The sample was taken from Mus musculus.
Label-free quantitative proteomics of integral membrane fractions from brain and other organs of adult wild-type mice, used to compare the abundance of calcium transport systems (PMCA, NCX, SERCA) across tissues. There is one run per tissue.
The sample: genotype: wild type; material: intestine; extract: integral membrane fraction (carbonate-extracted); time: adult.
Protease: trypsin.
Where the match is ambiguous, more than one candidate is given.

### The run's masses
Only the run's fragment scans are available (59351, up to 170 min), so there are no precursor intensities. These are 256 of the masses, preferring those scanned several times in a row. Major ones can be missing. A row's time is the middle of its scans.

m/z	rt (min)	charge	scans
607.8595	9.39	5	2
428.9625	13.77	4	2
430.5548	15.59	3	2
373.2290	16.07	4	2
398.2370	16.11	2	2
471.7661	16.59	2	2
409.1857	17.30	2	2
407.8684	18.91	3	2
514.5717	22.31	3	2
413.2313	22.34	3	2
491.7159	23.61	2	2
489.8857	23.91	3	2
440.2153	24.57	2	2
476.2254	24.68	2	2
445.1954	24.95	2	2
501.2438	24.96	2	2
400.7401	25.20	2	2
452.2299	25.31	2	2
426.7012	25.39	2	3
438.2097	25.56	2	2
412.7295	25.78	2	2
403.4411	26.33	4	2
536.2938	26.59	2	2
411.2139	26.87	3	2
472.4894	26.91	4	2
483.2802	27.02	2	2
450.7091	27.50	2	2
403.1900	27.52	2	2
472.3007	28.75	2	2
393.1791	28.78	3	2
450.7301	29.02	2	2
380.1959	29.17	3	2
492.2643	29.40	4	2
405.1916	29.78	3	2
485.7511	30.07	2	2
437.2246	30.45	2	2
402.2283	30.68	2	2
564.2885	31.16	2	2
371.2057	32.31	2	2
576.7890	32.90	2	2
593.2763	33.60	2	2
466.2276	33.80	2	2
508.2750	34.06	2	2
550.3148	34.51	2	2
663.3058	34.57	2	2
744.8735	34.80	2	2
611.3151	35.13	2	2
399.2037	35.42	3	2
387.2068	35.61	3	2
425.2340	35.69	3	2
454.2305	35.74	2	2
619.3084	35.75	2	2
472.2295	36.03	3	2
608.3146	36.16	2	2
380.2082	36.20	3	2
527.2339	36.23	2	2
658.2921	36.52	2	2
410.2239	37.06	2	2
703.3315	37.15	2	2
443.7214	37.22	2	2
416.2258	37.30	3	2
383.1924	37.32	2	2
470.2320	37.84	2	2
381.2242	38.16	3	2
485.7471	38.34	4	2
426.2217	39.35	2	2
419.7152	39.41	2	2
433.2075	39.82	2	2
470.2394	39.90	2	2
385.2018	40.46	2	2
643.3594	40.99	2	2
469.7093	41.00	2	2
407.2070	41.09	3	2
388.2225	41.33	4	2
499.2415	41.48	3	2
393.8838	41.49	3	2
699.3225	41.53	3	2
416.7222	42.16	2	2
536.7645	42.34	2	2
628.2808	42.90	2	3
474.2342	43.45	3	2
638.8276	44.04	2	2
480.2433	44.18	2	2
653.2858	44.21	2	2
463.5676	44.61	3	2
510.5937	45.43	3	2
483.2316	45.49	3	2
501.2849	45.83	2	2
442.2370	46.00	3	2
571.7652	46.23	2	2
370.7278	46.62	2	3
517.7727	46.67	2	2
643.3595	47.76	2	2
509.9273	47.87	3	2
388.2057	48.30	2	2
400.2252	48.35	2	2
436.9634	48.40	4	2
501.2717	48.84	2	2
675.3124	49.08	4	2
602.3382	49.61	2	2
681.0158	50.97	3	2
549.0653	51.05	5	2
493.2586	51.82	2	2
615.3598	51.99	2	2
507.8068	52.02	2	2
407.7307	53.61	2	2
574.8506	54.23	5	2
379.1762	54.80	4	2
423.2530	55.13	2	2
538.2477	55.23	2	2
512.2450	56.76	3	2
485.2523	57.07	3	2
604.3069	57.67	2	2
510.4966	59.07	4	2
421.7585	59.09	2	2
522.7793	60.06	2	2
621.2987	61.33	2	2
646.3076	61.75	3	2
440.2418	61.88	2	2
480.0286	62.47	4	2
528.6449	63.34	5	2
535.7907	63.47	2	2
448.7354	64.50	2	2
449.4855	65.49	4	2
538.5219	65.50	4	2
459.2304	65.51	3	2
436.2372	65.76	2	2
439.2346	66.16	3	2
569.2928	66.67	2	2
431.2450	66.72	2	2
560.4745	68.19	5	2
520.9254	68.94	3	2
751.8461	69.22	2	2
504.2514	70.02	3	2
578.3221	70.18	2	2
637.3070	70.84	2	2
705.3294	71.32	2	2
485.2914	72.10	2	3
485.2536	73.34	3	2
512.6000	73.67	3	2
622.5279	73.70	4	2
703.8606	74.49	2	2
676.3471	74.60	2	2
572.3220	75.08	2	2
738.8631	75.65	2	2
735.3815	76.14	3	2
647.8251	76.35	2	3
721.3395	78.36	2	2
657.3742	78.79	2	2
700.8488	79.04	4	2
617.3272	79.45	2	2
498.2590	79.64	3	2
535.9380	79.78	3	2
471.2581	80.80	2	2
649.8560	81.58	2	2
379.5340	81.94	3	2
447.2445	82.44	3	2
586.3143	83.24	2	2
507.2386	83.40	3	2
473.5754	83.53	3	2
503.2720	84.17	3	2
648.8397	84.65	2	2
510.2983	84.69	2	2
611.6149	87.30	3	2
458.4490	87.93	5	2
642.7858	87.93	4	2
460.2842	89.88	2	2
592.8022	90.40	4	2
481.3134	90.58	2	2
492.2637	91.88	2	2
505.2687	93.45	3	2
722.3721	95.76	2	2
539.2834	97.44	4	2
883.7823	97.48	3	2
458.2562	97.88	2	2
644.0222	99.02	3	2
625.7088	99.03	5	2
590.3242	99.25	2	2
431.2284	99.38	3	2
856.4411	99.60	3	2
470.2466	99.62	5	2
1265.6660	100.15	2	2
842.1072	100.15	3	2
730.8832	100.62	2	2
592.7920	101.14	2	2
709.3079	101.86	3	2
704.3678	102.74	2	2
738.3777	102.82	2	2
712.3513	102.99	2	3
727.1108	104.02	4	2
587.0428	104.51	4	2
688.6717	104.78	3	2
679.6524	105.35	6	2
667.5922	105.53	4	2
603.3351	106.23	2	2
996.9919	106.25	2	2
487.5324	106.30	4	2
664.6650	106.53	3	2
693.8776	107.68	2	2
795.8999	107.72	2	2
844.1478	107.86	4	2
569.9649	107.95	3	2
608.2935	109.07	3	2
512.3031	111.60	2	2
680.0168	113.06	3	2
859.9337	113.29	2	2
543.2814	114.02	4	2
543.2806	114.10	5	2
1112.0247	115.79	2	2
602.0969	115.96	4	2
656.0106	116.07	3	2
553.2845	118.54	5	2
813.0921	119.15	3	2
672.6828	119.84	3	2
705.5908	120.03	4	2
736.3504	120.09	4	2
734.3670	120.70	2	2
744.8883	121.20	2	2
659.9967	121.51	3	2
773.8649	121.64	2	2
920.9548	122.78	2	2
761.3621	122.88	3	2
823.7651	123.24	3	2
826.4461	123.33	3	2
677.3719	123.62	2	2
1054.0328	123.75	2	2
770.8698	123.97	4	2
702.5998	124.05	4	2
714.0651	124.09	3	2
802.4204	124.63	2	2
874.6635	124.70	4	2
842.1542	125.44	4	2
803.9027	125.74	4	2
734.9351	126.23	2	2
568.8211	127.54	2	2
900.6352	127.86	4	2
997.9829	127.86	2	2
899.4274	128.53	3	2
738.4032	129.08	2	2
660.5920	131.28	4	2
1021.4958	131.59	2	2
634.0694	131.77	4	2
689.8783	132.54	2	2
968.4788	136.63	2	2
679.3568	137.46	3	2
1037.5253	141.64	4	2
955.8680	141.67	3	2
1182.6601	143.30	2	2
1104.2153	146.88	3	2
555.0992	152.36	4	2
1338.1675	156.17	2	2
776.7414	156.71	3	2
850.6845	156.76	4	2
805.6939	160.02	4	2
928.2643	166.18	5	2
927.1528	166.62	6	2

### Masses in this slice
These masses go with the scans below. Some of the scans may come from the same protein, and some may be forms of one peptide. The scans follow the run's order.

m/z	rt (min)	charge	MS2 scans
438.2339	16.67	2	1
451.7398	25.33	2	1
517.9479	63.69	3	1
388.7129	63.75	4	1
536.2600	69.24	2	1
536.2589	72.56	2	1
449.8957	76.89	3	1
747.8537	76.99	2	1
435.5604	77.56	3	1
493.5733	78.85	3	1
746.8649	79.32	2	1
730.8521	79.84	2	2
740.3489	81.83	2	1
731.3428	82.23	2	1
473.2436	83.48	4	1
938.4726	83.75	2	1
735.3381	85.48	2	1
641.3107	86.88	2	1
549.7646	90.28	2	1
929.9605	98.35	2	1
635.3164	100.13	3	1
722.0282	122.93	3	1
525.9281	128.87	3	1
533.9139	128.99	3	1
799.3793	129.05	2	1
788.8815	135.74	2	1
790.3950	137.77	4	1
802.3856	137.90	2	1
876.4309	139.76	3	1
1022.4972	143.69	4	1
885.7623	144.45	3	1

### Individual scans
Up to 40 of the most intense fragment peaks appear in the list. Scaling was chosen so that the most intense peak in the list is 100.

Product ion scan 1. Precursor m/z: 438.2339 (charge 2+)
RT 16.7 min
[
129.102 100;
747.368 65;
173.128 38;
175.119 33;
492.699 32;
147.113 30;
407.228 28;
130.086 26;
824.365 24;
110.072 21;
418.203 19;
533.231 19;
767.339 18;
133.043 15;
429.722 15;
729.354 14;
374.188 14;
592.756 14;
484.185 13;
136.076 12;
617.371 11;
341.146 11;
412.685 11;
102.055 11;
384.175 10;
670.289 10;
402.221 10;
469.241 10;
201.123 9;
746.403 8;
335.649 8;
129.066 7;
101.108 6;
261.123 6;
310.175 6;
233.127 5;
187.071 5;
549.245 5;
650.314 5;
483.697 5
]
Peptide matches: {"KPN[Deamidated]QPYK": "medium", "KPNQ[Deamidated]PYK": "very low"}
Localization is not certain.
From: Long-chain-fatty-acid--CoA ligase 5 (Acsl5, Q8JZR0)
Peak assignments (top candidate):
m/z 101.108: a1
m/z 129.102: y1-H2O
m/z 130.086: y1-NH3
m/z 136.076: imm. Y
m/z 147.113: y1
m/z 310.175: y2
m/z 341.146: int PN[Deamidated]Q
m/z 374.188: y6²⁺
m/z 407.228: y3
m/z 429.722: p-NH3²⁺
m/z 469.241: b4
m/z 650.314: y5
m/z 729.354: b6
m/z 747.368: y6

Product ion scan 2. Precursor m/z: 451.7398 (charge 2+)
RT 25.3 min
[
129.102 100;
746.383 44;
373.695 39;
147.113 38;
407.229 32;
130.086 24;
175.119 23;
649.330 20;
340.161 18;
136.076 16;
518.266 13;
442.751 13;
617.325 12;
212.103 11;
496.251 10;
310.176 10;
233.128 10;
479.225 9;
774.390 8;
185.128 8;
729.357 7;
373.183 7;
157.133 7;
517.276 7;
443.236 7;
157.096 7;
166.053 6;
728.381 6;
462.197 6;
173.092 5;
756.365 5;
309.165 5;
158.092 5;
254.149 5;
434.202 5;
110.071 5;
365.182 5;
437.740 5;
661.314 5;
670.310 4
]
Peptide matches: {"[Formyl]-KPNQPYK": "fairly high"}
From: Long-chain-fatty-acid--CoA ligase 5 (Acsl5, Q8JZR0)
Peak assignments:
m/z 129.102: a1
m/z 130.086: y1-NH3
m/z 136.076: imm. Y
m/z 147.113: y1
m/z 157.096: b1
m/z 212.103: int PN
m/z 254.149: b2
m/z 310.176: y2
m/z 340.161: int PNQ
m/z 365.182: y6-NH3²⁺
m/z 373.695: y6²⁺
m/z 407.229: y3
m/z 479.225: b4-NH3
m/z 496.251: b4
m/z 517.276: y4-H2O
m/z 518.266: y4-NH3
m/z 649.330: y5
m/z 729.357: y6-NH3
m/z 746.383: y6
m/z 756.365: b6

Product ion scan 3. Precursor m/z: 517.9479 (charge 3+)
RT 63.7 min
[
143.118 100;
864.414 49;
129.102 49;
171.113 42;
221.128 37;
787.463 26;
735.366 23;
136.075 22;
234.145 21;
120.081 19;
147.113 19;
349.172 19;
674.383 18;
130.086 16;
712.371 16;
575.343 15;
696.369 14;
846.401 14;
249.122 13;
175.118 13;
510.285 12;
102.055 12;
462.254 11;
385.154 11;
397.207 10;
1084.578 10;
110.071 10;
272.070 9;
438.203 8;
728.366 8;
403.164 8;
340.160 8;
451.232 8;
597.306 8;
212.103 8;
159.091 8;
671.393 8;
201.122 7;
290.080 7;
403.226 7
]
Peptide matches: {"KPNQPYKWISYK": "high"}
From: Long-chain-fatty-acid--CoA ligase 5 (Acsl5, Q8JZR0)
Peak assignments:
m/z 129.102: y1-H2O
m/z 130.086: y1-NH3
m/z 136.075: imm. Y
m/z 147.113: y1
m/z 159.091: imm. W
m/z 397.207: y3
m/z 451.232: b4-NH3
m/z 510.285: y4
m/z 696.369: y5
m/z 712.371: y11²⁺
m/z 728.366: b6
m/z 1084.578: y8

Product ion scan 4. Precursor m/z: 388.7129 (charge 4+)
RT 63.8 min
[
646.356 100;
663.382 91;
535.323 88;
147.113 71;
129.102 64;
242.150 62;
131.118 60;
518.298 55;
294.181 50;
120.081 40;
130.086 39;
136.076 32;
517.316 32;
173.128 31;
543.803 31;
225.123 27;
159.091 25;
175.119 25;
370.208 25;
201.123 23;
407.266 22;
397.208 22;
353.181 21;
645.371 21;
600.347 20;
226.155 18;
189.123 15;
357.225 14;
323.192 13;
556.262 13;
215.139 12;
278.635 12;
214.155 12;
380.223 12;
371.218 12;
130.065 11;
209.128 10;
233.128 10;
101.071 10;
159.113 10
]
Peptide matches: {"KPNQPYKWISYK": "fairly high"}
From: Long-chain-fatty-acid--CoA ligase 5 (Acsl5, Q8JZR0)
Peak assignments:
m/z 101.071: imm. Q
m/z 129.102: y1-H2O
m/z 130.086: y1-NH3
m/z 136.076: imm. Y
m/z 147.113: y1
m/z 159.091: imm. W
m/z 209.128: b2-NH3
m/z 226.155: b2
m/z 397.208: y3

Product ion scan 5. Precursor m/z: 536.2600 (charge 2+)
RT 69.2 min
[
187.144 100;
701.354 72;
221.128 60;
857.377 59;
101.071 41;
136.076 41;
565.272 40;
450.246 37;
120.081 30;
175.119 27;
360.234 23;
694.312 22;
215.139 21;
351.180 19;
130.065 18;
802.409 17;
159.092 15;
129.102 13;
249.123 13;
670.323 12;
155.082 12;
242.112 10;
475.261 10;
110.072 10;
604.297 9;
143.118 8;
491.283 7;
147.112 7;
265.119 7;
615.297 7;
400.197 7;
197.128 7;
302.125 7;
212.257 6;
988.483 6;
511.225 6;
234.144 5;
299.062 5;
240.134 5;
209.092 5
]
Peptide matches: {"TLYEN[Deamidated]FQR": "high"}
From: Long-chain-fatty-acid--CoA ligase 5 (Acsl5, Q8JZR0)
Peak assignments:
m/z 101.071: imm. Q
m/z 120.081: imm. F
m/z 136.076: imm. Y
m/z 175.119: y1
m/z 187.144: a2
m/z 197.128: b2-H2O
m/z 215.139: b2
m/z 450.246: y3
m/z 565.272: y4
m/z 694.312: y5
m/z 857.377: y6

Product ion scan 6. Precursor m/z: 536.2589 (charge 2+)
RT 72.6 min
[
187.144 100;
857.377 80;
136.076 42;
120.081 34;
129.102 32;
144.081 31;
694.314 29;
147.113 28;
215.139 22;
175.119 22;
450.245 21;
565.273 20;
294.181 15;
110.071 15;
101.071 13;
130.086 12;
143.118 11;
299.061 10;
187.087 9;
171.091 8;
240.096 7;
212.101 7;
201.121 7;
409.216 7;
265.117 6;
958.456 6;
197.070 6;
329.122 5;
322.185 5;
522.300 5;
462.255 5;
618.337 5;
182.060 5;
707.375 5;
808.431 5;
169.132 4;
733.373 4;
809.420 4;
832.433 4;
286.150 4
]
Same precursor as scan 5, but 3 min later. The peaks in common include that scan's b2, y1, y3, y4, y5 and y6.
Peptide matches: {"TLYEN[Deamidated]FQR": "high"}
From: Long-chain-fatty-acid--CoA ligase 5 (Acsl5, Q8JZR0)
Peak assignments:
m/z 101.071: imm. Q
m/z 120.081: imm. F
m/z 136.076: imm. Y
m/z 175.119: y1
m/z 187.144: a2
m/z 215.139: b2
m/z 286.150: y2-NH3
m/z 450.245: y3
m/z 565.273: y4
m/z 694.314: y5
m/z 857.377: y6

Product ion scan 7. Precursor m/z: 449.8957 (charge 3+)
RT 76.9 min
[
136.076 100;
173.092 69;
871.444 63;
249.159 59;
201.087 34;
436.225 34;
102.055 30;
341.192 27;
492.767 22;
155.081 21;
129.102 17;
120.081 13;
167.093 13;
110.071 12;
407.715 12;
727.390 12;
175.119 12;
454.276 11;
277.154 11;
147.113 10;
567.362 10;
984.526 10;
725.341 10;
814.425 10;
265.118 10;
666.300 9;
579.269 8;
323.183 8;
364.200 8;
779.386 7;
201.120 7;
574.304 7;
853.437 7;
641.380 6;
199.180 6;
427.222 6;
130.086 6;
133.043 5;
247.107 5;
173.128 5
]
Peptide matches: {"AEYLGSC[Carbamidomethyl]LLH[Carbamidomethyl]K": "fairly high"}
From: Long-chain-fatty-acid--CoA ligase 5 (Acsl5, Q8JZR0)
Peak assignments:
m/z 102.055: imm. E
m/z 110.071: imm. H
m/z 129.102: y1-H2O
m/z 130.086: y1-NH3
m/z 133.043: imm. C(cam)
m/z 136.076: imm. Y
m/z 147.113: y1
m/z 173.092: a2
m/z 201.087: b2
m/z 249.159: int YL-CO
m/z 277.154: int YL
m/z 323.183: y2-H2O
m/z 341.192: y2
m/z 364.200: y5²⁺
m/z 407.715: y6²⁺
m/z 427.222: y7-H2O²⁺
m/z 436.225: y7²⁺
m/z 454.276: y3
m/z 492.767: y8²⁺
m/z 567.362: y4
m/z 574.304: y9²⁺
m/z 727.390: y5
m/z 814.425: y6
m/z 853.437: y7-H2O
m/z 871.444: y7
m/z 984.526: y8

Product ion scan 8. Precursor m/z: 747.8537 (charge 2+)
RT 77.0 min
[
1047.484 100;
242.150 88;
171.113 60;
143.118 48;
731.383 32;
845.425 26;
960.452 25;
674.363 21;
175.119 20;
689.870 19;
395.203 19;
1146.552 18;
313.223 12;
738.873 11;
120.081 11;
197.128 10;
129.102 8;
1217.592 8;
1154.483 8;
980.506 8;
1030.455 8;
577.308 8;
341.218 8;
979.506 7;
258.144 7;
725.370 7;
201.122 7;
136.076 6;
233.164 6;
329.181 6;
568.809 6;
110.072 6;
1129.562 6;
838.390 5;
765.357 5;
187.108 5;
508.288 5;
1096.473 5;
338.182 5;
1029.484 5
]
Peptide matches: {"GLAVSDNGP[Oxidation]C[Carbamidomethyl]LGYR": "medium"}
From: Long-chain-fatty-acid--CoA ligase 5 (Acsl5, Q8JZR0), if the peptide is right
Peak assignments:
m/z 136.076: imm. Y
m/z 143.118: a2
m/z 171.113: b2
m/z 175.119: y1
m/z 187.108: int VS
m/z 242.150: b3
m/z 258.144: int AVS
m/z 313.223: a4
m/z 338.182: y2
m/z 341.218: b4
m/z 395.203: y3
m/z 508.288: y4
m/z 838.390: y7
m/z 1154.483: y10

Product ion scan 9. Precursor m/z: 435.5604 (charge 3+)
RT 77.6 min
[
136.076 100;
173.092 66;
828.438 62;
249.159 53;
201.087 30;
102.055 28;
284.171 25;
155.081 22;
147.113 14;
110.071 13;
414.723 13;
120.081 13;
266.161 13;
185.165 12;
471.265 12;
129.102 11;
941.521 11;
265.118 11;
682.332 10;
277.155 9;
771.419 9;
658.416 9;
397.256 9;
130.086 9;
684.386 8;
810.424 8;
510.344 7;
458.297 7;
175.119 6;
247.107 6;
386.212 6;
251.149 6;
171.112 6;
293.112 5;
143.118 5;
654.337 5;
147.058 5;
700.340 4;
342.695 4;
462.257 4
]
Compared with scan 7, the neutral mass is about 43.01 Da lighter. Recurring here: scan 7's b2 and y1. Moved by the same mass, divided by the ion's charge: scan 7's y5 to 684.386, y5²⁺ to 342.695, y6 to 771.419, y6²⁺ to 386.212, y7 to 828.438.
Peptide matches: {"AEYLGSC[Propionamide]LLHK": "fairly high"}
From: Long-chain-fatty-acid--CoA ligase 5 (Acsl5, Q8JZR0)
Peak assignments:
m/z 102.055: imm. E
m/z 110.071: imm. H
m/z 129.102: y1-H2O
m/z 130.086: y1-NH3
m/z 136.076: imm. Y
m/z 143.118: int LG-CO
m/z 147.113: y1
m/z 171.112: int LG
m/z 173.092: a2
m/z 201.087: b2
m/z 249.159: int YL-CO
m/z 251.149: int LH
m/z 265.118: int EY-CO
m/z 266.161: y2-H2O
m/z 277.155: int YL
m/z 284.171: y2
m/z 293.112: int EY
m/z 342.695: y5²⁺
m/z 386.212: y6²⁺
m/z 397.256: y3
m/z 414.723: y7²⁺
m/z 462.257: y8-H2O²⁺
m/z 471.265: y8²⁺
m/z 510.344: y4
m/z 684.386: y5
m/z 771.419: y6
m/z 810.424: y7-H2O
m/z 828.438: y7
m/z 941.521: y8

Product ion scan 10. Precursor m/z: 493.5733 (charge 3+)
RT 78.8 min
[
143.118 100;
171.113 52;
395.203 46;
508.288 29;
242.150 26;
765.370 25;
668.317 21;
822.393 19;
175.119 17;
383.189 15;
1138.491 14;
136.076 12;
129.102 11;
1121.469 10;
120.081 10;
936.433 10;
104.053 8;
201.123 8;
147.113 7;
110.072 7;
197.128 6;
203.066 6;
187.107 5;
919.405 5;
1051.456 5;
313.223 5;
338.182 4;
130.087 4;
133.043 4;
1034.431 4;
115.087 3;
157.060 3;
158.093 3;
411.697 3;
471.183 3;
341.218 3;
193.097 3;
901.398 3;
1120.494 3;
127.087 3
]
Peptide matches: {"GLAVSDNGPC[Carbamidomethyl]LGYR": "high"}
From: Long-chain-fatty-acid--CoA ligase 5 (Acsl5, Q8JZR0)
Peak assignments:
m/z 133.043: imm. C(cam)
m/z 136.076: imm. Y
m/z 143.118: a2
m/z 158.093: y1-NH3
m/z 171.113: b2
m/z 175.119: y1
m/z 187.107: int VS
m/z 203.066: int SD
m/z 242.150: b3
m/z 313.223: a4
m/z 338.182: y2
m/z 341.218: b4
m/z 383.189: y6²⁺
m/z 395.203: y3
m/z 411.697: y7²⁺
m/z 508.288: y4
m/z 668.317: y5
m/z 765.370: y6
m/z 822.393: y7
m/z 919.405: y8-NH3
m/z 936.433: y8
m/z 1034.431: y9-NH3
m/z 1051.456: y9
m/z 1121.469: y10-NH3
m/z 1138.491: y10

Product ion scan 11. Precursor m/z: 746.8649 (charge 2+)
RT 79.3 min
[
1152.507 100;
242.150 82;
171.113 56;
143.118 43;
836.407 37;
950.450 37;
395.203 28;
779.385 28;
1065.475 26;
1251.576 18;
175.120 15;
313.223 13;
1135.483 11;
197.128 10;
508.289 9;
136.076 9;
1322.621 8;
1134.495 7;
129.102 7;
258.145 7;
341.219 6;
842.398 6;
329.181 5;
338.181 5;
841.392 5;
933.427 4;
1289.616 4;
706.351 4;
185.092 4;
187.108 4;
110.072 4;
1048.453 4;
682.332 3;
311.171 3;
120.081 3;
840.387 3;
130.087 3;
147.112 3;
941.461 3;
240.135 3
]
Relative to scan 10, the neutral mass is about 14.02 Da heavier. Shared peaks include that scan's b2, b3, b4, y1, y2, y3 and y4. Moved by the same mass: that scan's y5 to 682.332, y6 to 779.385, y7 to 836.407, y8 to 950.450, y9 to 1065.475.
Peptide matches: {"GLAVSDNGPC[Propionamide]LGYR": "fairly high"}
From: Long-chain-fatty-acid--CoA ligase 5 (Acsl5, Q8JZR0)
Peak assignments:
m/z 136.076: imm. Y
m/z 143.118: a2
m/z 171.113: b2
m/z 175.120: y1
m/z 187.108: int VS
m/z 240.135: int AVS-H2O
m/z 242.150: b3
m/z 258.145: int AVS
m/z 313.223: a4
m/z 338.181: y2
m/z 341.219: b4
m/z 395.203: y3
m/z 508.289: y4
m/z 682.332: y5
m/z 779.385: y6
m/z 836.407: y7
m/z 933.427: y8-NH3
m/z 950.450: y8
m/z 1048.453: y9-NH3
m/z 1065.475: y9
m/z 1134.495: y10-H2O
m/z 1135.483: y10-NH3
m/z 1152.507: y10
m/z 1251.576: y11
m/z 1322.621: y12

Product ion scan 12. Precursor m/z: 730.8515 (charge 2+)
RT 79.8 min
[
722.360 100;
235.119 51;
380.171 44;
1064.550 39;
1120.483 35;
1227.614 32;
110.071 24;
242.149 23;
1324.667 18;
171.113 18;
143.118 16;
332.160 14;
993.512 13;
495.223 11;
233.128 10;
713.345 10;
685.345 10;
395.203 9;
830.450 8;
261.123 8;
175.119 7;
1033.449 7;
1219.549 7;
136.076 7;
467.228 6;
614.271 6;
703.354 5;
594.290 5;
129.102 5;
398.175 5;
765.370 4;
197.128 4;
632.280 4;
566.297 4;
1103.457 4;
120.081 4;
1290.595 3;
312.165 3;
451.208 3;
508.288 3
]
Relative to scan 10, this peptide measures about 18.01 Da lighter. Recurring here: scan 10's b2, b3, y1, y3, y4 and y6. Shifted by that mass: that scan's y9 to 1033.449, y10 to 1120.483.
Peptide matches: {"GLAVSD[Dehydrated]NGPC[Carbamidomethyl]LGYR": "fairly high"}
From: Long-chain-fatty-acid--CoA ligase 5 (Acsl5, Q8JZR0)
Peak assignments:
m/z 136.076: imm. Y
m/z 143.118: a2
m/z 171.113: b2
m/z 175.119: y1
m/z 242.149: b3
m/z 395.203: y3
m/z 508.288: y4
m/z 765.370: y6
m/z 1033.449: y9
m/z 1103.457: y10-NH3
m/z 1120.483: y10
m/z 1219.549: y11
m/z 1290.595: y12

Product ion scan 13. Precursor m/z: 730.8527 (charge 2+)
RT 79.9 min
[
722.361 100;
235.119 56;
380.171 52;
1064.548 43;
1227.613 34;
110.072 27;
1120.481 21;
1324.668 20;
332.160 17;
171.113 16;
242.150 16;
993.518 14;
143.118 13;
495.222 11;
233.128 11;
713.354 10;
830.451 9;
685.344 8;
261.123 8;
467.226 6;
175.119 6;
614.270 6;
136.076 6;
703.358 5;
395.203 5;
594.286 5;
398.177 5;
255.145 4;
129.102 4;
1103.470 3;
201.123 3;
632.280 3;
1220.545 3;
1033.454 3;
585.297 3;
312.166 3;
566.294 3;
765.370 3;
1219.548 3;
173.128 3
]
The same precursor as scan 12 and at about the same time. Recurring here: that scan's b2, b3, y1, y3, y6, y9, y10 and y11.
Peptide matches: {"GLAVSD[Dehydrated]NGPC[Carbamidomethyl]LGYR": "medium", "GLAVS[Dehydrated]DNGPC[Carbamidomethyl]LGYR": "very low"}
Localization is not certain.
From: Long-chain-fatty-acid--CoA ligase 5 (Acsl5, Q8JZR0)
Peak assignments (top candidate):
m/z 136.076: imm. Y
m/z 143.118: a2
m/z 171.113: b2
m/z 175.119: y1
m/z 242.150: b3
m/z 395.203: y3
m/z 765.370: y6
m/z 1033.454: y9
m/z 1120.481: y10
m/z 1219.548: y11
m/z 1220.545: y11+i

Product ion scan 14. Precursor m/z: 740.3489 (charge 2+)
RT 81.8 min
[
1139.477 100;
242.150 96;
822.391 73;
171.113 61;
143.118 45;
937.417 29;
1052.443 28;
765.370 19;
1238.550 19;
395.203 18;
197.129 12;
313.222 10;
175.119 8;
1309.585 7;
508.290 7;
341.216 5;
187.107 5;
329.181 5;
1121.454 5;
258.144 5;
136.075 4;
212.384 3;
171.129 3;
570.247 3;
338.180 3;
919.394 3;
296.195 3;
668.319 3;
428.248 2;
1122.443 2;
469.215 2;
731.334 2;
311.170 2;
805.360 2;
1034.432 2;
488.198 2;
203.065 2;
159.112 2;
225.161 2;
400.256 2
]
Compared with scan 10, this peptide measures about 0.99 Da heavier. Shared peaks include scan 10's b4, y1, y2, y3, y4, y5, y6 and y7. Moved by the same mass: scan 10's y8 to 937.417, y9 to 1052.443, y10 to 1139.477.
Peptide matches: {"GLAVSDN[Deamidated]GPC[Carbamidomethyl]LGYR": "high"}
From: Long-chain-fatty-acid--CoA ligase 5 (Acsl5, Q8JZR0)
Peak assignments:
m/z 136.075: imm. Y
m/z 143.118: a2
m/z 159.112: int VS-CO
m/z 171.113: b2
m/z 175.119: y1
m/z 187.107: int VS
m/z 203.065: int SD
m/z 242.150: b3
m/z 258.144: int AVS
m/z 313.222: a4
m/z 338.180: y2
m/z 341.216: b4
m/z 395.203: y3
m/z 400.256: a5
m/z 428.248: b5
m/z 469.215: y8²⁺
m/z 508.290: y4
m/z 570.247: y10²⁺
m/z 668.319: y5
m/z 731.334: p-H2O²⁺
m/z 765.370: y6
m/z 805.360: y7-NH3
m/z 822.391: y7
m/z 937.417: y8
m/z 1034.432: y9-H2O
m/z 1052.443: y9
m/z 1121.454: y10-H2O
m/z 1122.443: y10-NH3
m/z 1139.477: y10
m/z 1238.550: y11
m/z 1309.585: y12

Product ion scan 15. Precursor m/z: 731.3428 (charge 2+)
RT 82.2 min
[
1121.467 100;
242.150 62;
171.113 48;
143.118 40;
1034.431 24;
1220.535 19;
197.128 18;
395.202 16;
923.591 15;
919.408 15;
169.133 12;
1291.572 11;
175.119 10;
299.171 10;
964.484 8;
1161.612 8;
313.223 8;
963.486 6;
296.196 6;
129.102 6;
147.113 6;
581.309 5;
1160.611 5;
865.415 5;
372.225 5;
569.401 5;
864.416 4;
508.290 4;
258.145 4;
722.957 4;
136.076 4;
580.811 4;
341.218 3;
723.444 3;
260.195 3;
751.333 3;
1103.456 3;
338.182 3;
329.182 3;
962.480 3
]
Compared with scan 10, this peptide measures about 17.03 Da lighter. The peaks in common include scan 10's b2, b3, b4, y1, y2, y3 and y4. Shifted by that mass: scan 10's y8 to 919.408, y9 to 1034.431, y10 to 1121.467.
Peptide matches: {"GLAVSDN[Ammonia-loss]GPC[Carbamidomethyl]LGYR": "medium"}
From: Long-chain-fatty-acid--CoA ligase 5 (Acsl5, Q8JZR0), if the peptide is right
Peak assignments:
m/z 136.076: imm. Y
m/z 143.118: a2
m/z 171.113: b2
m/z 175.119: y1
m/z 242.150: b3
m/z 258.145: int AVS
m/z 313.223: a4
m/z 338.182: y2
m/z 341.218: b4
m/z 395.202: y3
m/z 508.290: y4
m/z 919.408: y8
m/z 1034.431: y9
m/z 1103.456: y10-H2O
m/z 1121.467: y10
m/z 1220.535: y11
m/z 1291.572: y12

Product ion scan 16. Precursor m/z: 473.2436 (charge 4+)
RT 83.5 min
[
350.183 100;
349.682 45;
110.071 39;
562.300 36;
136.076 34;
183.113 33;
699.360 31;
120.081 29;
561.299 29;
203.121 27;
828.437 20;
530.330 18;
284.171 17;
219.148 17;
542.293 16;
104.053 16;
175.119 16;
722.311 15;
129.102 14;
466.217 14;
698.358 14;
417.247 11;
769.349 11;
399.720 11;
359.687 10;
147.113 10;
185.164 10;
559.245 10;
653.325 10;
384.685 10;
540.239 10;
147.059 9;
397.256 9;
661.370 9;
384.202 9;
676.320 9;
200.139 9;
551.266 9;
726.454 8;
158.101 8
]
Peptide matches: {"QVSDRAEYLGSC[Propionamide]LLHK": "very low"}
From: Long-chain-fatty-acid--CoA ligase 5 (Acsl5, Q8JZR0), if the peptide is right
Peak assignments:
m/z 110.071: imm. H
m/z 129.102: y1-H2O
m/z 136.076: imm. Y
m/z 147.113: y1
m/z 200.139: a2
m/z 284.171: y2
m/z 384.685: b7-H2O²⁺
m/z 397.256: y3
m/z 466.217: b8-H2O²⁺
m/z 551.266: b10-H2O²⁺
m/z 769.349: b7-NH3
m/z 828.437: y7

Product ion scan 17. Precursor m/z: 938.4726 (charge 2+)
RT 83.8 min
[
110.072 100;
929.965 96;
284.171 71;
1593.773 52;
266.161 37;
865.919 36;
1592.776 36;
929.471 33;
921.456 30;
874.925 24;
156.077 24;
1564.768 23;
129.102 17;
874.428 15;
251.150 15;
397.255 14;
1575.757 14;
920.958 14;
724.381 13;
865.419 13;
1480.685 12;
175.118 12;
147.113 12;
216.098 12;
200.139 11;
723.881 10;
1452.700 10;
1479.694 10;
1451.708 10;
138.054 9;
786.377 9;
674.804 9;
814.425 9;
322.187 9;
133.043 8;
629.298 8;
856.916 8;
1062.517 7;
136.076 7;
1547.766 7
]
Against scan 9, the neutral mass is about 571.27 Da heavier. The peaks in common include that scan's y1, y2 and y3.
Peptide matches: {"QVSDRAEYLGSC[Carbamidomethyl]LLHK": "fairly high"}
From: Long-chain-fatty-acid--CoA ligase 5 (Acsl5, Q8JZR0)
Peak assignments:
m/z 110.072: imm. H
m/z 129.102: y1-H2O
m/z 133.043: imm. C(cam)
m/z 136.076: imm. Y
m/z 147.113: y1
m/z 200.139: a2
m/z 251.150: int LH
m/z 266.161: y2-H2O
m/z 284.171: y2
m/z 397.255: y3
m/z 674.804: b12-H2O²⁺
m/z 723.881: y12²⁺
m/z 724.381: y12²⁺+i
m/z 786.377: b7
m/z 814.425: y7
m/z 856.916: b15-NH3²⁺
m/z 865.419: b15²⁺
m/z 929.471: p-H2O²⁺
m/z 929.965: p-NH3²⁺
m/z 1062.517: b9
m/z 1479.694: b13
m/z 1480.685: b13+i
m/z 1575.757: b14-NH3
m/z 1592.776: b14
m/z 1593.773: b14+i

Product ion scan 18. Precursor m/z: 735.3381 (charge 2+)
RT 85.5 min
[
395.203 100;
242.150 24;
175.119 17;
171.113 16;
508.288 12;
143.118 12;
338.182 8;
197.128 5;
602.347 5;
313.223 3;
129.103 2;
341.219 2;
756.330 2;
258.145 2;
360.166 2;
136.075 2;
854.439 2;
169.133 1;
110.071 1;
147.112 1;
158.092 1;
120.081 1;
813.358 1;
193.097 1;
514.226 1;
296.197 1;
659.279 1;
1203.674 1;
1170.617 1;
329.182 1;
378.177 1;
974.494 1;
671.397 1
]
Relative to scan 10, the neutral mass is about 9.04 Da lighter. Recurring here: that scan's b2, b3, b4, y1, y2, y3 and y4. Shifted by that mass: scan 10's y5 to 659.279, y6 to 756.330, y7 to 813.358.
Peptide matches: {"GLAVSDNGPC[Trioxidation]LGYR": "fairly high"}
From: Long-chain-fatty-acid--CoA ligase 5 (Acsl5, Q8JZR0)
Peak assignments:
m/z 136.075: imm. Y
m/z 143.118: a2
m/z 158.092: y1-NH3
m/z 171.113: b2
m/z 175.119: y1
m/z 242.150: b3
m/z 258.145: int AVS
m/z 313.223: a4
m/z 338.182: y2
m/z 341.219: b4
m/z 378.177: y3-NH3
m/z 395.203: y3
m/z 508.288: y4
m/z 659.279: y5
m/z 756.330: y6
m/z 813.358: y7

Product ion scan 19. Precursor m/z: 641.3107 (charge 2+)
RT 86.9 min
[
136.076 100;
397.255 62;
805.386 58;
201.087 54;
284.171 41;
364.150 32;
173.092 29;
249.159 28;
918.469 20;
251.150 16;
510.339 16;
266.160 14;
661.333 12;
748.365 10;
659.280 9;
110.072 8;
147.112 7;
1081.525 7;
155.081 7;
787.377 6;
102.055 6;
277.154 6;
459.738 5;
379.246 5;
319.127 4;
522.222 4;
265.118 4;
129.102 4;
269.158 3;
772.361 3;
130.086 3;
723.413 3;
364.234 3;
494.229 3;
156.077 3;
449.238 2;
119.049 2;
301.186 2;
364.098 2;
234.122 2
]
Compared with scan 7, the neutral mass is about 66.06 Da lighter. The peaks in common include that scan's b2 and y1. Shifted by that mass, divided by the ion's charge: scan 7's y5 to 661.333, y6 to 748.365, y7 to 805.386, y8 to 918.469, y8²⁺ to 459.738.
Peptide matches: {"AEYLGSC[Trioxidation]LLHK": "fairly high"}
From: Long-chain-fatty-acid--CoA ligase 5 (Acsl5, Q8JZR0)
Peak assignments:
m/z 102.055: imm. E
m/z 110.072: imm. H
m/z 129.102: y1-H2O
m/z 130.086: y1-NH3
m/z 136.076: imm. Y
m/z 147.112: y1
m/z 173.092: a2
m/z 201.087: b2
m/z 249.159: int YL-CO
m/z 251.150: int LH
m/z 266.160: y2-H2O
m/z 277.154: int YL
m/z 284.171: y2
m/z 364.150: b3
m/z 364.234: int LLH
m/z 379.246: y3-H2O
m/z 397.255: y3
m/z 459.738: y8²⁺
m/z 510.339: y4
m/z 661.333: y5
m/z 748.365: y6
m/z 787.377: y7-H2O
m/z 805.386: y7
m/z 918.469: y8
m/z 1081.525: y9

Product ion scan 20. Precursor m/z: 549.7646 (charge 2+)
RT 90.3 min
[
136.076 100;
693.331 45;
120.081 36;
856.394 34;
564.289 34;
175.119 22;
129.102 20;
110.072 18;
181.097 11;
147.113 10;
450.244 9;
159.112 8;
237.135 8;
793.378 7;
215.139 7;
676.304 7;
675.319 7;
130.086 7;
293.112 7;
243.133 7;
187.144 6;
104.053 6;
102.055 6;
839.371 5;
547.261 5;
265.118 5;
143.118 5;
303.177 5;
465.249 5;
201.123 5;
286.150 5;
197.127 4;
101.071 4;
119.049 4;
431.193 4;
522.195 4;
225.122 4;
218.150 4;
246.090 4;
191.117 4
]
Peptide matches: {"[Formyl]-TLYENFQR": "medium", "T[Formyl]LYENFQR": "very low"}
Localization is not certain.
From: Long-chain-fatty-acid--CoA ligase 5 (Acsl5, Q8JZR0)
Peak assignments (top candidate):
m/z 101.071: imm. Q
m/z 102.055: a1
m/z 120.081: imm. F
m/z 136.076: imm. Y
m/z 175.119: y1
m/z 215.139: a2
m/z 225.122: b2-H2O
m/z 243.133: b2
m/z 265.118: int YE-CO
m/z 286.150: y2-NH3
m/z 293.112: int YE
m/z 303.177: y2
m/z 450.244: y3
m/z 547.261: y4-NH3
m/z 564.289: y4
m/z 675.319: y5-H2O
m/z 676.304: y5-NH3
m/z 693.331: y5
m/z 839.371: y6-NH3
m/z 856.394: y6

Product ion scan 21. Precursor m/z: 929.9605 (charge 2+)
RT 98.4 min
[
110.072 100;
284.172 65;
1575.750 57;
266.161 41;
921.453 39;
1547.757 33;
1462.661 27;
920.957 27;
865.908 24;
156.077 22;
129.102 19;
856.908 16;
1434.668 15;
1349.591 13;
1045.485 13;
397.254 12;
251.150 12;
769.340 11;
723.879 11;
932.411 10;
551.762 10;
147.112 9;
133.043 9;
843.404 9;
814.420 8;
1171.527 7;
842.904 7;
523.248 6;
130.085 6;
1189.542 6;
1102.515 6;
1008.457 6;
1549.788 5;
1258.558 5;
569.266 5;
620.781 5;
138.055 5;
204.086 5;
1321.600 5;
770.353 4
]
Compared with scan 17, this peptide measures about 17.02 Da lighter. Shared peaks include that scan's y1, y2, y3, y7 and y12²⁺. Shifted by that mass, divided by the ion's charge: that scan's b7 to 769.340, b9 to 1045.485, b13 to 1462.661, b14 to 1575.750, b15²⁺ to 856.908.
Peptide matches: {"[Gln->pyro-Glu]-QVSDRAEYLGSC[Carbamidomethyl]LLHK": "high"}
From: Long-chain-fatty-acid--CoA ligase 5 (Acsl5, Q8JZR0)
Peak assignments:
m/z 110.072: imm. H
m/z 129.102: y1-H2O
m/z 130.085: y1-NH3
m/z 133.043: imm. C(cam)
m/z 147.112: y1
m/z 251.150: int LH
m/z 266.161: y2-H2O
m/z 284.172: y2
m/z 397.254: y3
m/z 523.248: b9²⁺
m/z 551.762: b10²⁺
m/z 569.266: b5
m/z 723.879: y12²⁺
m/z 769.340: b7
m/z 814.420: y7
m/z 856.908: b15²⁺
m/z 920.957: p-H2O²⁺
m/z 921.453: p-NH3²⁺
m/z 932.411: b8
m/z 1045.485: b9
m/z 1102.515: b10
m/z 1171.527: b11-H2O
m/z 1189.542: b11
m/z 1349.591: b12
m/z 1434.668: a13
m/z 1462.661: b13
m/z 1547.757: a14
m/z 1575.750: b14

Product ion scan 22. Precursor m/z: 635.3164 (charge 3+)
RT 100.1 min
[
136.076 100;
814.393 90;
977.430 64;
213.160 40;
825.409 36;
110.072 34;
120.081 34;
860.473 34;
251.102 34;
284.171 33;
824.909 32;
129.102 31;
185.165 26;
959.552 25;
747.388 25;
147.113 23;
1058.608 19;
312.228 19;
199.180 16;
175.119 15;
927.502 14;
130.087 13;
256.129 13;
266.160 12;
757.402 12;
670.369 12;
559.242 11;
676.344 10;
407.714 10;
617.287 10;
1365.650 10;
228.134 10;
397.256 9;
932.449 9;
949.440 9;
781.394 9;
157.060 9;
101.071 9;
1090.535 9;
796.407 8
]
Compared with scan 17, this peptide measures about 28.00 Da heavier. Recurring here: scan 17's y1, y2 and y3.
Peptide matches: {"[Formyl]-QVSDRAEYLGSC[Carbamidomethyl]LLHK": "fairly high"}
From: Long-chain-fatty-acid--CoA ligase 5 (Acsl5, Q8JZR0)
Peak assignments:
m/z 101.071: imm. Q
m/z 110.072: imm. H
m/z 129.102: y1-H2O
m/z 130.087: y1-NH3
m/z 136.076: imm. Y
m/z 147.113: y1
m/z 157.060: b1
m/z 228.134: a2
m/z 256.129: b2
m/z 266.160: y2-H2O
m/z 284.171: y2
m/z 397.256: y3
m/z 407.714: y7²⁺
m/z 670.369: y5
m/z 757.402: y6
m/z 781.394: y13²⁺
m/z 796.407: y7-H2O
m/z 824.909: y14²⁺
m/z 825.409: y14²⁺+i
m/z 927.502: y8
m/z 949.440: a8
m/z 977.430: b8

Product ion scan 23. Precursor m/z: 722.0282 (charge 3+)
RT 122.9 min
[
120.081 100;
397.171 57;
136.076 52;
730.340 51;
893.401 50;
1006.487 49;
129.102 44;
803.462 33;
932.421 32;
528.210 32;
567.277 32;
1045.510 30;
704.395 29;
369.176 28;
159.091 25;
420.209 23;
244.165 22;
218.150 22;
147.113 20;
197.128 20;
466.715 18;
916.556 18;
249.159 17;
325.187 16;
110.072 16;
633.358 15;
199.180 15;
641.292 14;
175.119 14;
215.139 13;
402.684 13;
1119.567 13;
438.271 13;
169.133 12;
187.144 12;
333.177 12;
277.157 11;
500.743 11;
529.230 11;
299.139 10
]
Peptide matches: {"GAFQK[Carbamidomethyl]NNDLILYYFSDAK": "low", "[Carbamidomethyl]-GAFQKNNDLILYYFSDAK": "very low", "GAFQKNND[Carbamidomethyl]LILYYFSDAK": "very low"}
Localization is not certain.
From: Long-chain-fatty-acid--CoA ligase 5 (Acsl5, Q8JZR0), if the peptide is right
Peak assignments (top candidate):
m/z 120.081: imm. F
m/z 129.102: y1-H2O
m/z 136.076: imm. Y
m/z 147.113: y1
m/z 218.150: y2
m/z 249.159: int LY-CO
m/z 277.157: int LY
m/z 333.177: y3
m/z 420.209: y4
m/z 466.715: b8²⁺
m/z 567.277: y5
m/z 730.340: y6
m/z 893.401: y7
m/z 932.421: b8
m/z 1006.487: y8
m/z 1045.510: b9
m/z 1119.567: y9

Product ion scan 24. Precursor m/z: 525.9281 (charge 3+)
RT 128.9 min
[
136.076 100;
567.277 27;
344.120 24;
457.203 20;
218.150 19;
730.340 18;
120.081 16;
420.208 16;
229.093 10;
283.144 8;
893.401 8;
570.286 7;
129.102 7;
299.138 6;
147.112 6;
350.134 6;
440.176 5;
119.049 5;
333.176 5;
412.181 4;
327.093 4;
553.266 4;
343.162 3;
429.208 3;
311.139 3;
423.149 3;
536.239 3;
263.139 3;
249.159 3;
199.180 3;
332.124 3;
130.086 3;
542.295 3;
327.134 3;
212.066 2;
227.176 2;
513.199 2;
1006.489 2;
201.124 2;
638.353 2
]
Peptide matches: {"NNDLILYYFSDAK": "high"}
From: Long-chain-fatty-acid--CoA ligase 5 (Acsl5, Q8JZR0)
Peak assignments:
m/z 120.081: imm. F
m/z 129.102: y1-H2O
m/z 130.086: y1-NH3
m/z 136.076: imm. Y
m/z 147.112: y1
m/z 199.180: int LI-CO
m/z 201.124: y2-NH3
m/z 212.066: b2-NH3
m/z 218.150: y2
m/z 227.176: int LI
m/z 229.093: b2
m/z 283.144: int YF-CO
m/z 299.138: int YY-CO
m/z 311.139: int YF
m/z 327.093: b3-NH3
m/z 327.134: int YY
m/z 332.124: int FSD-H2O
m/z 333.176: y3
m/z 343.162: int NDL
m/z 344.120: b3
m/z 350.134: int FSD
m/z 420.208: y4
m/z 429.208: a4
m/z 440.176: b4-NH3
m/z 457.203: b4
m/z 513.199: int YFSD
m/z 542.295: a5
m/z 553.266: b5-NH3
m/z 567.277: y5
m/z 570.286: b5
m/z 730.340: y6
m/z 893.401: y7
m/z 1006.489: y8

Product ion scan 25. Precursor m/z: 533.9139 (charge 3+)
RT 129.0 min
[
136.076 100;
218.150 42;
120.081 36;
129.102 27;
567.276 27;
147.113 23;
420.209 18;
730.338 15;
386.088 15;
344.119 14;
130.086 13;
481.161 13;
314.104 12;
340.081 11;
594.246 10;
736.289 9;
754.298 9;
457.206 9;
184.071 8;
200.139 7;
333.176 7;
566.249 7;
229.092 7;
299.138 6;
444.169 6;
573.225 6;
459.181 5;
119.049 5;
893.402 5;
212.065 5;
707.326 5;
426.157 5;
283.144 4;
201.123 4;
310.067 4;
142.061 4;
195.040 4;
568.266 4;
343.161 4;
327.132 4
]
Against scan 24, the neutral mass is about 23.96 Da heavier. Shared peaks include that scan's b2, y1, y2, y3, y4, y5, y6 and y7. Moved by the same mass: that scan's b4 to 481.161, b5 to 594.246.
Peptide matches: {"NNDLILYYFSDAK plus an aluminium ion in place of three protons (+23.958 Da), site not determined": "fairly high"}
From: Long-chain-fatty-acid--CoA ligase 5 (Acsl5, Q8JZR0)
Peak assignments:
m/z 120.081: imm. F
m/z 129.102: y1-H2O
m/z 130.086: y1-NH3
m/z 136.076: imm. Y
m/z 147.113: y1
m/z 200.139: y2-H2O
m/z 201.123: y2-NH3
m/z 212.065: b2-NH3
m/z 218.150: y2
m/z 229.092: b2
m/z 299.138: int YY-CO
m/z 327.132: int YY
m/z 333.176: y3
m/z 340.081: a3
m/z 420.209: y4
m/z 481.161: b4
m/z 566.249: a5
m/z 567.276: y5
m/z 594.246: b5
m/z 707.326: b6
m/z 730.338: y6
m/z 893.402: y7

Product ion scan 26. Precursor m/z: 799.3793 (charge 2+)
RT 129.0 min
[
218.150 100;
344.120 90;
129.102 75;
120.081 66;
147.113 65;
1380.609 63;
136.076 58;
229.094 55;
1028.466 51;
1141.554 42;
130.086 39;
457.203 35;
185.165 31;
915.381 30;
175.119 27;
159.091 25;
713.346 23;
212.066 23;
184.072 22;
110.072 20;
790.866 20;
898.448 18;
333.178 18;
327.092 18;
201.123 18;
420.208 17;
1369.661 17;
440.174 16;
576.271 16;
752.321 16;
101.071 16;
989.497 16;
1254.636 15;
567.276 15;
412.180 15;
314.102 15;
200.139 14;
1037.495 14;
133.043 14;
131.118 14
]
Peptide matches: none found

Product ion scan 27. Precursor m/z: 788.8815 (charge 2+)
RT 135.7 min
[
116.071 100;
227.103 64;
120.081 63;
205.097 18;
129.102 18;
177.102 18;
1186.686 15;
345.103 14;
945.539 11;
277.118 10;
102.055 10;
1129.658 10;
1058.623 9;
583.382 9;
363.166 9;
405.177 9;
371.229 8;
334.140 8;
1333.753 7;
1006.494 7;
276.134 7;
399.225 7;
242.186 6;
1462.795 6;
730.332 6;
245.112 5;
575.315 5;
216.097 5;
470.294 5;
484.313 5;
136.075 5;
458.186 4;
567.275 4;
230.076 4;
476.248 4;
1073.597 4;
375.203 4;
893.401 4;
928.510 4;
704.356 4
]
Peptide matches: {"N[Deamidated]NDLILYYFSDAK": "low", "NN[Deamidated]DLILYYFSDAK": "low"}
Localization is not certain.
From: Long-chain-fatty-acid--CoA ligase 5 (Acsl5, Q8JZR0)
Peak assignments (top candidate):
m/z 120.081: imm. F
m/z 129.102: y1-H2O
m/z 136.075: imm. Y
m/z 230.076: b2
m/z 345.103: b3
m/z 458.186: b4
m/z 567.275: y5
m/z 730.332: y6
m/z 893.401: y7

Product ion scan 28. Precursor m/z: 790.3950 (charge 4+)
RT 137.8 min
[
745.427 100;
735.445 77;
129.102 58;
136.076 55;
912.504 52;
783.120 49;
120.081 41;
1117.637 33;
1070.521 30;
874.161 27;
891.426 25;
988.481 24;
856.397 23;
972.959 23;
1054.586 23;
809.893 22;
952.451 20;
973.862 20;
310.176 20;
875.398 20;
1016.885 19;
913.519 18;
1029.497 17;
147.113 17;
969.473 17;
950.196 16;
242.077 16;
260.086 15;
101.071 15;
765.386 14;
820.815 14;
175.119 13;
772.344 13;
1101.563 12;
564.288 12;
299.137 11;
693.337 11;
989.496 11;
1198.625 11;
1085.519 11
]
Peptide matches: {"GAFQKNNDLILYYFSDAKTLYENFQR": "high"}
From: Long-chain-fatty-acid--CoA ligase 5 (Acsl5, Q8JZR0)
Peak assignments:
m/z 101.071: a2
m/z 120.081: imm. F
m/z 136.076: imm. Y
m/z 175.119: y1
m/z 564.288: y4
m/z 693.337: y5
m/z 809.893: y13²⁺
m/z 856.397: y6
m/z 875.398: b8
m/z 891.426: y14²⁺
m/z 952.451: y7-NH3
m/z 969.473: y7
m/z 972.959: y15²⁺
m/z 988.481: b9
m/z 1029.497: y16²⁺
m/z 1070.521: y8
m/z 1101.563: b10
m/z 1198.625: y9

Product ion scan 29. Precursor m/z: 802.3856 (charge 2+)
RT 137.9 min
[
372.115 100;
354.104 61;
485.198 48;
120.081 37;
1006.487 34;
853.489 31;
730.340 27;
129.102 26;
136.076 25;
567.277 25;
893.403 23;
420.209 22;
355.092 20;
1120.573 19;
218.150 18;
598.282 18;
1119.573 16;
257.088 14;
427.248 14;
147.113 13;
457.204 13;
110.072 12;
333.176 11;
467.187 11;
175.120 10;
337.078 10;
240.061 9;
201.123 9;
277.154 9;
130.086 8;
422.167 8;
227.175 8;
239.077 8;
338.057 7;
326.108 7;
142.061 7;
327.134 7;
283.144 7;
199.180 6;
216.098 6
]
Compared with scan 24, the neutral mass is about 27.99 Da heavier. Shared peaks include scan 24's y1, y2, y3, y4, y5, y6, y7 and y8. Moved by the same mass: scan 24's b2 to 257.088, b3 to 372.115, b4 to 485.198, b5 to 598.282.
Peptide matches: {"[Formyl]-NNDLILYYFSDAK": "fairly high"}
From: Long-chain-fatty-acid--CoA ligase 5 (Acsl5, Q8JZR0)
Peak assignments:
m/z 120.081: imm. F
m/z 129.102: y1-H2O
m/z 130.086: y1-NH3
m/z 136.076: imm. Y
m/z 147.113: y1
m/z 199.180: int LI-CO
m/z 201.123: y2-NH3
m/z 218.150: y2
m/z 227.175: int LI
m/z 239.077: b2-H2O
m/z 240.061: b2-NH3
m/z 257.088: b2
m/z 277.154: int LY
m/z 327.134: int YY
m/z 333.176: y3
m/z 354.104: b3-H2O
m/z 355.092: b3-NH3
m/z 372.115: b3
m/z 420.209: y4
m/z 457.204: a4
m/z 467.187: b4-H2O
m/z 485.198: b4
m/z 567.277: y5
m/z 598.282: b5
m/z 730.340: y6
m/z 893.403: y7
m/z 1006.487: y8
m/z 1119.573: y9
m/z 1120.573: y9+i

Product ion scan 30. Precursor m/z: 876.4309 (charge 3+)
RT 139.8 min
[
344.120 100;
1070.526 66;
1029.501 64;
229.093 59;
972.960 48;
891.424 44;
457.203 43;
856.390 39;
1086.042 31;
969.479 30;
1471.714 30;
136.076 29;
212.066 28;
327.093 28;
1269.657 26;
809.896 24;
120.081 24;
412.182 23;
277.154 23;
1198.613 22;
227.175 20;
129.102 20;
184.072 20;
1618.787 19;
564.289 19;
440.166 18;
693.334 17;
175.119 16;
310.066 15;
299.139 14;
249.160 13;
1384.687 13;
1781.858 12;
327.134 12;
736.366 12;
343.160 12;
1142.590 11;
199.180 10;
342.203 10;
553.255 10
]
Relative to scan 28, this peptide measures about 531.28 Da lighter. The peaks in common include scan 28's y6, y7, y8, y9, y13²⁺, y14²⁺, y15²⁺ and y16²⁺. Shifted by that mass: that scan's b8 to 344.120 (b3 here), b9 to 457.203 (b4 here).
Peptide matches: {"NNDLILYYFSDAKTLYENFQR": "high"}
From: Long-chain-fatty-acid--CoA ligase 5 (Acsl5, Q8JZR0)
Peak assignments:
m/z 120.081: imm. F
m/z 136.076: imm. Y
m/z 175.119: y1
m/z 199.180: int LI-CO
m/z 212.066: b2-NH3
m/z 227.175: int LI
m/z 229.093: b2
m/z 249.160: int LY-CO
m/z 277.154: int LY
m/z 299.139: int YY-CO
m/z 327.093: b3-NH3
m/z 327.134: int YY
m/z 342.203: int DLI
m/z 343.160: int NDL
m/z 344.120: b3
m/z 457.203: b4
m/z 553.255: b5-NH3
m/z 564.289: y4
m/z 693.334: y5
m/z 736.366: y12²⁺
m/z 809.896: y13²⁺
m/z 856.390: y6
m/z 891.424: y14²⁺
m/z 969.479: y7
m/z 972.960: y15²⁺
m/z 1029.501: y16²⁺
m/z 1070.526: y8
m/z 1086.042: y17²⁺
m/z 1142.590: y18²⁺
m/z 1198.613: y9
m/z 1269.657: y10
m/z 1384.687: y11
m/z 1471.714: y12
m/z 1618.787: y13
m/z 1781.858: y14

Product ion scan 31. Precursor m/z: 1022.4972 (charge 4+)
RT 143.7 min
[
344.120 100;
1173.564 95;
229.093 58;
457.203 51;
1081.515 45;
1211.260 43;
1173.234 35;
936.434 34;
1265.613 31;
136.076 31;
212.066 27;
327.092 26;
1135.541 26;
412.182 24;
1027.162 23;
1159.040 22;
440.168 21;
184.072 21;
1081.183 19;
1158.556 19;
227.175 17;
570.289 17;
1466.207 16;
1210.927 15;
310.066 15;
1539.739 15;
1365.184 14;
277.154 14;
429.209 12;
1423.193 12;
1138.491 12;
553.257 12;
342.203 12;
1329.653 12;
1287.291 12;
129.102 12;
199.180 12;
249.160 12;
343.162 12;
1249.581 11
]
Against scan 30, the neutral mass is about 1459.69 Da heavier. Recurring here: that scan's b2, b3 and b4. Moved by the same mass, divided by the ion's charge: scan 30's y12²⁺ to 1466.207 (y26²⁺ here), y13²⁺ to 1539.739 (y27²⁺ here).
Peptide matches: {"NNDLILYYFSDAKTLYENFQRGLAVSDNGPC[Carbamidomethyl]LGYR": "fairly high"}
From: Long-chain-fatty-acid--CoA ligase 5 (Acsl5, Q8JZR0)
Peak assignments:
m/z 136.076: imm. Y
m/z 199.180: int LI-CO
m/z 212.066: b2-NH3
m/z 227.175: int LI
m/z 229.093: b2
m/z 249.160: int LY-CO
m/z 277.154: int LY
m/z 327.092: b3-NH3
m/z 342.203: int DLI
m/z 343.162: int NDL
m/z 344.120: b3
m/z 429.209: a4
m/z 457.203: b4
m/z 553.257: b5-NH3
m/z 570.289: b5
m/z 936.434: y8
m/z 1081.183: y28³⁺
m/z 1081.515: y28³⁺+i
m/z 1135.541: y29³⁺
m/z 1138.491: y10
m/z 1173.234: y30³⁺
m/z 1173.564: y30³⁺+i
m/z 1210.927: y31³⁺
m/z 1211.260: y31³⁺+i
m/z 1265.613: y22²⁺
m/z 1329.653: y23²⁺
m/z 1365.184: y24²⁺
m/z 1466.207: y26²⁺
m/z 1539.739: y27²⁺

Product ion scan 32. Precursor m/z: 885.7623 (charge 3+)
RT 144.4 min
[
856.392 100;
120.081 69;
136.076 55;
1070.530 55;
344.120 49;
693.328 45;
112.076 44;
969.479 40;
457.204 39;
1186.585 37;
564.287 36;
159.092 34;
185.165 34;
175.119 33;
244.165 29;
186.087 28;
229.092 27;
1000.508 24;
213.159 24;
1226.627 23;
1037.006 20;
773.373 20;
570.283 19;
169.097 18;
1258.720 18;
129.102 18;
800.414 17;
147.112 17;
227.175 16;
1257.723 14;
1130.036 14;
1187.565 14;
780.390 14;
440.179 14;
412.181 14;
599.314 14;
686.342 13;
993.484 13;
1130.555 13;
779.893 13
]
Compared with scan 30, this peptide measures about 27.99 Da heavier. The peaks in common include that scan's b3, b4, y1, y4, y5, y6, y7 and y8. Shifted by that mass: that scan's y9 to 1226.627.
Peptide matches: {"NNDLILYYFSDAK[Formyl]TLYENFQR": "fairly high"}
From: Long-chain-fatty-acid--CoA ligase 5 (Acsl5, Q8JZR0)
Peak assignments:
m/z 120.081: imm. F
m/z 136.076: imm. Y
m/z 175.119: y1
m/z 227.175: int LI
m/z 229.092: b2
m/z 344.120: b3
m/z 440.179: b4-NH3
m/z 457.204: b4
m/z 564.287: y4
m/z 570.283: b5
m/z 693.328: y5
m/z 856.392: y6
m/z 969.479: y7
m/z 1070.530: y8
m/z 1226.627: y9

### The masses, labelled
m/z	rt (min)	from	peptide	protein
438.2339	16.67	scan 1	KPN[Deamidated]QPYK (site uncertain)	Acsl5
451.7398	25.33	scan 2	[Formyl]-KPNQPYK	Acsl5
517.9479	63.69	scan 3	KPNQPYKWISYK	Acsl5
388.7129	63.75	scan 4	KPNQPYKWISYK	Acsl5
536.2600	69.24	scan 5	TLYEN[Deamidated]FQR	Acsl5
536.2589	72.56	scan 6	TLYEN[Deamidated]FQR	Acsl5
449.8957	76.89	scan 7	AEYLGSC[Carbamidomethyl]LLH[Carbamidomethyl]K	Acsl5
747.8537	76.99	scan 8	GLAVSDNGP[Oxidation]C[Carbamidomethyl]LGYR (uncertain)	Acsl5, if the peptide is right
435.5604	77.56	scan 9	AEYLGSC[Propionamide]LLHK	Acsl5
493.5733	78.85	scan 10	GLAVSDNGPC[Carbamidomethyl]LGYR	Acsl5
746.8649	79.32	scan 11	GLAVSDNGPC[Propionamide]LGYR	Acsl5
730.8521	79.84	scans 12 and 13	GLAVSD[Dehydrated]NGPC[Carbamidomethyl]LGYR	Acsl5
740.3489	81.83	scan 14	GLAVSDN[Deamidated]GPC[Carbamidomethyl]LGYR	Acsl5
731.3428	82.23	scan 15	GLAVSDN[Ammonia-loss]GPC[Carbamidomethyl]LGYR (uncertain)	Acsl5, if the peptide is right
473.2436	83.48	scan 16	QVSDRAEYLGSC[Propionamide]LLHK (only a guess)	Acsl5, if the peptide is right
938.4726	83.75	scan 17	QVSDRAEYLGSC[Carbamidomethyl]LLHK	Acsl5
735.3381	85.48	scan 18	GLAVSDNGPC[Trioxidation]LGYR	Acsl5
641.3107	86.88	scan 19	AEYLGSC[Trioxidation]LLHK	Acsl5
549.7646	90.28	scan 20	[Formyl]-TLYENFQR (site uncertain)	Acsl5
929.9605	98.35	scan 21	[Gln->pyro-Glu]-QVSDRAEYLGSC[Carbamidomethyl]LLHK	Acsl5
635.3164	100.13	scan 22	[Formyl]-QVSDRAEYLGSC[Carbamidomethyl]LLHK	Acsl5
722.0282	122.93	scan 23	GAFQK[Carbamidomethyl]NNDLILYYFSDAK (uncertain)	Acsl5, if the peptide is right
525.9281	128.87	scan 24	NNDLILYYFSDAK	Acsl5
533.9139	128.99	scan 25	NNDLILYYFSDAK plus an aluminium ion in place of three protons (+23.958 Da), site not determined	Acsl5
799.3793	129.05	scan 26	unknown	-
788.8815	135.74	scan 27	N[Deamidated]NDLILYYFSDAK (site uncertain)	Acsl5
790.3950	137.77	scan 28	GAFQKNNDLILYYFSDAKTLYENFQR	Acsl5
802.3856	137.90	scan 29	[Formyl]-NNDLILYYFSDAK	Acsl5
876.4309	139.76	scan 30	NNDLILYYFSDAKTLYENFQR	Acsl5
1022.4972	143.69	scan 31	NNDLILYYFSDAKTLYENFQRGLAVSDNGPC[Carbamidomethyl]LGYR	Acsl5
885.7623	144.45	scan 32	NNDLILYYFSDAK[Formyl]TLYENFQR	Acsl5

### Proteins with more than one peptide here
- Scans 1, 2, 3, 4, 5, 6, 7, 9, 10, 11, 12, 13, 14, 17, 18, 19, 20, 21, 22, 24, 25, 27, 28, 29, 30, 31 and 32: 10 peptides of Long-chain-fatty-acid--CoA ligase 5 (Acsl5, Q8JZR0). These scans cover residues 58-125 of its 683 residues. Scans 8, 15, 16 and 23 may belong here too.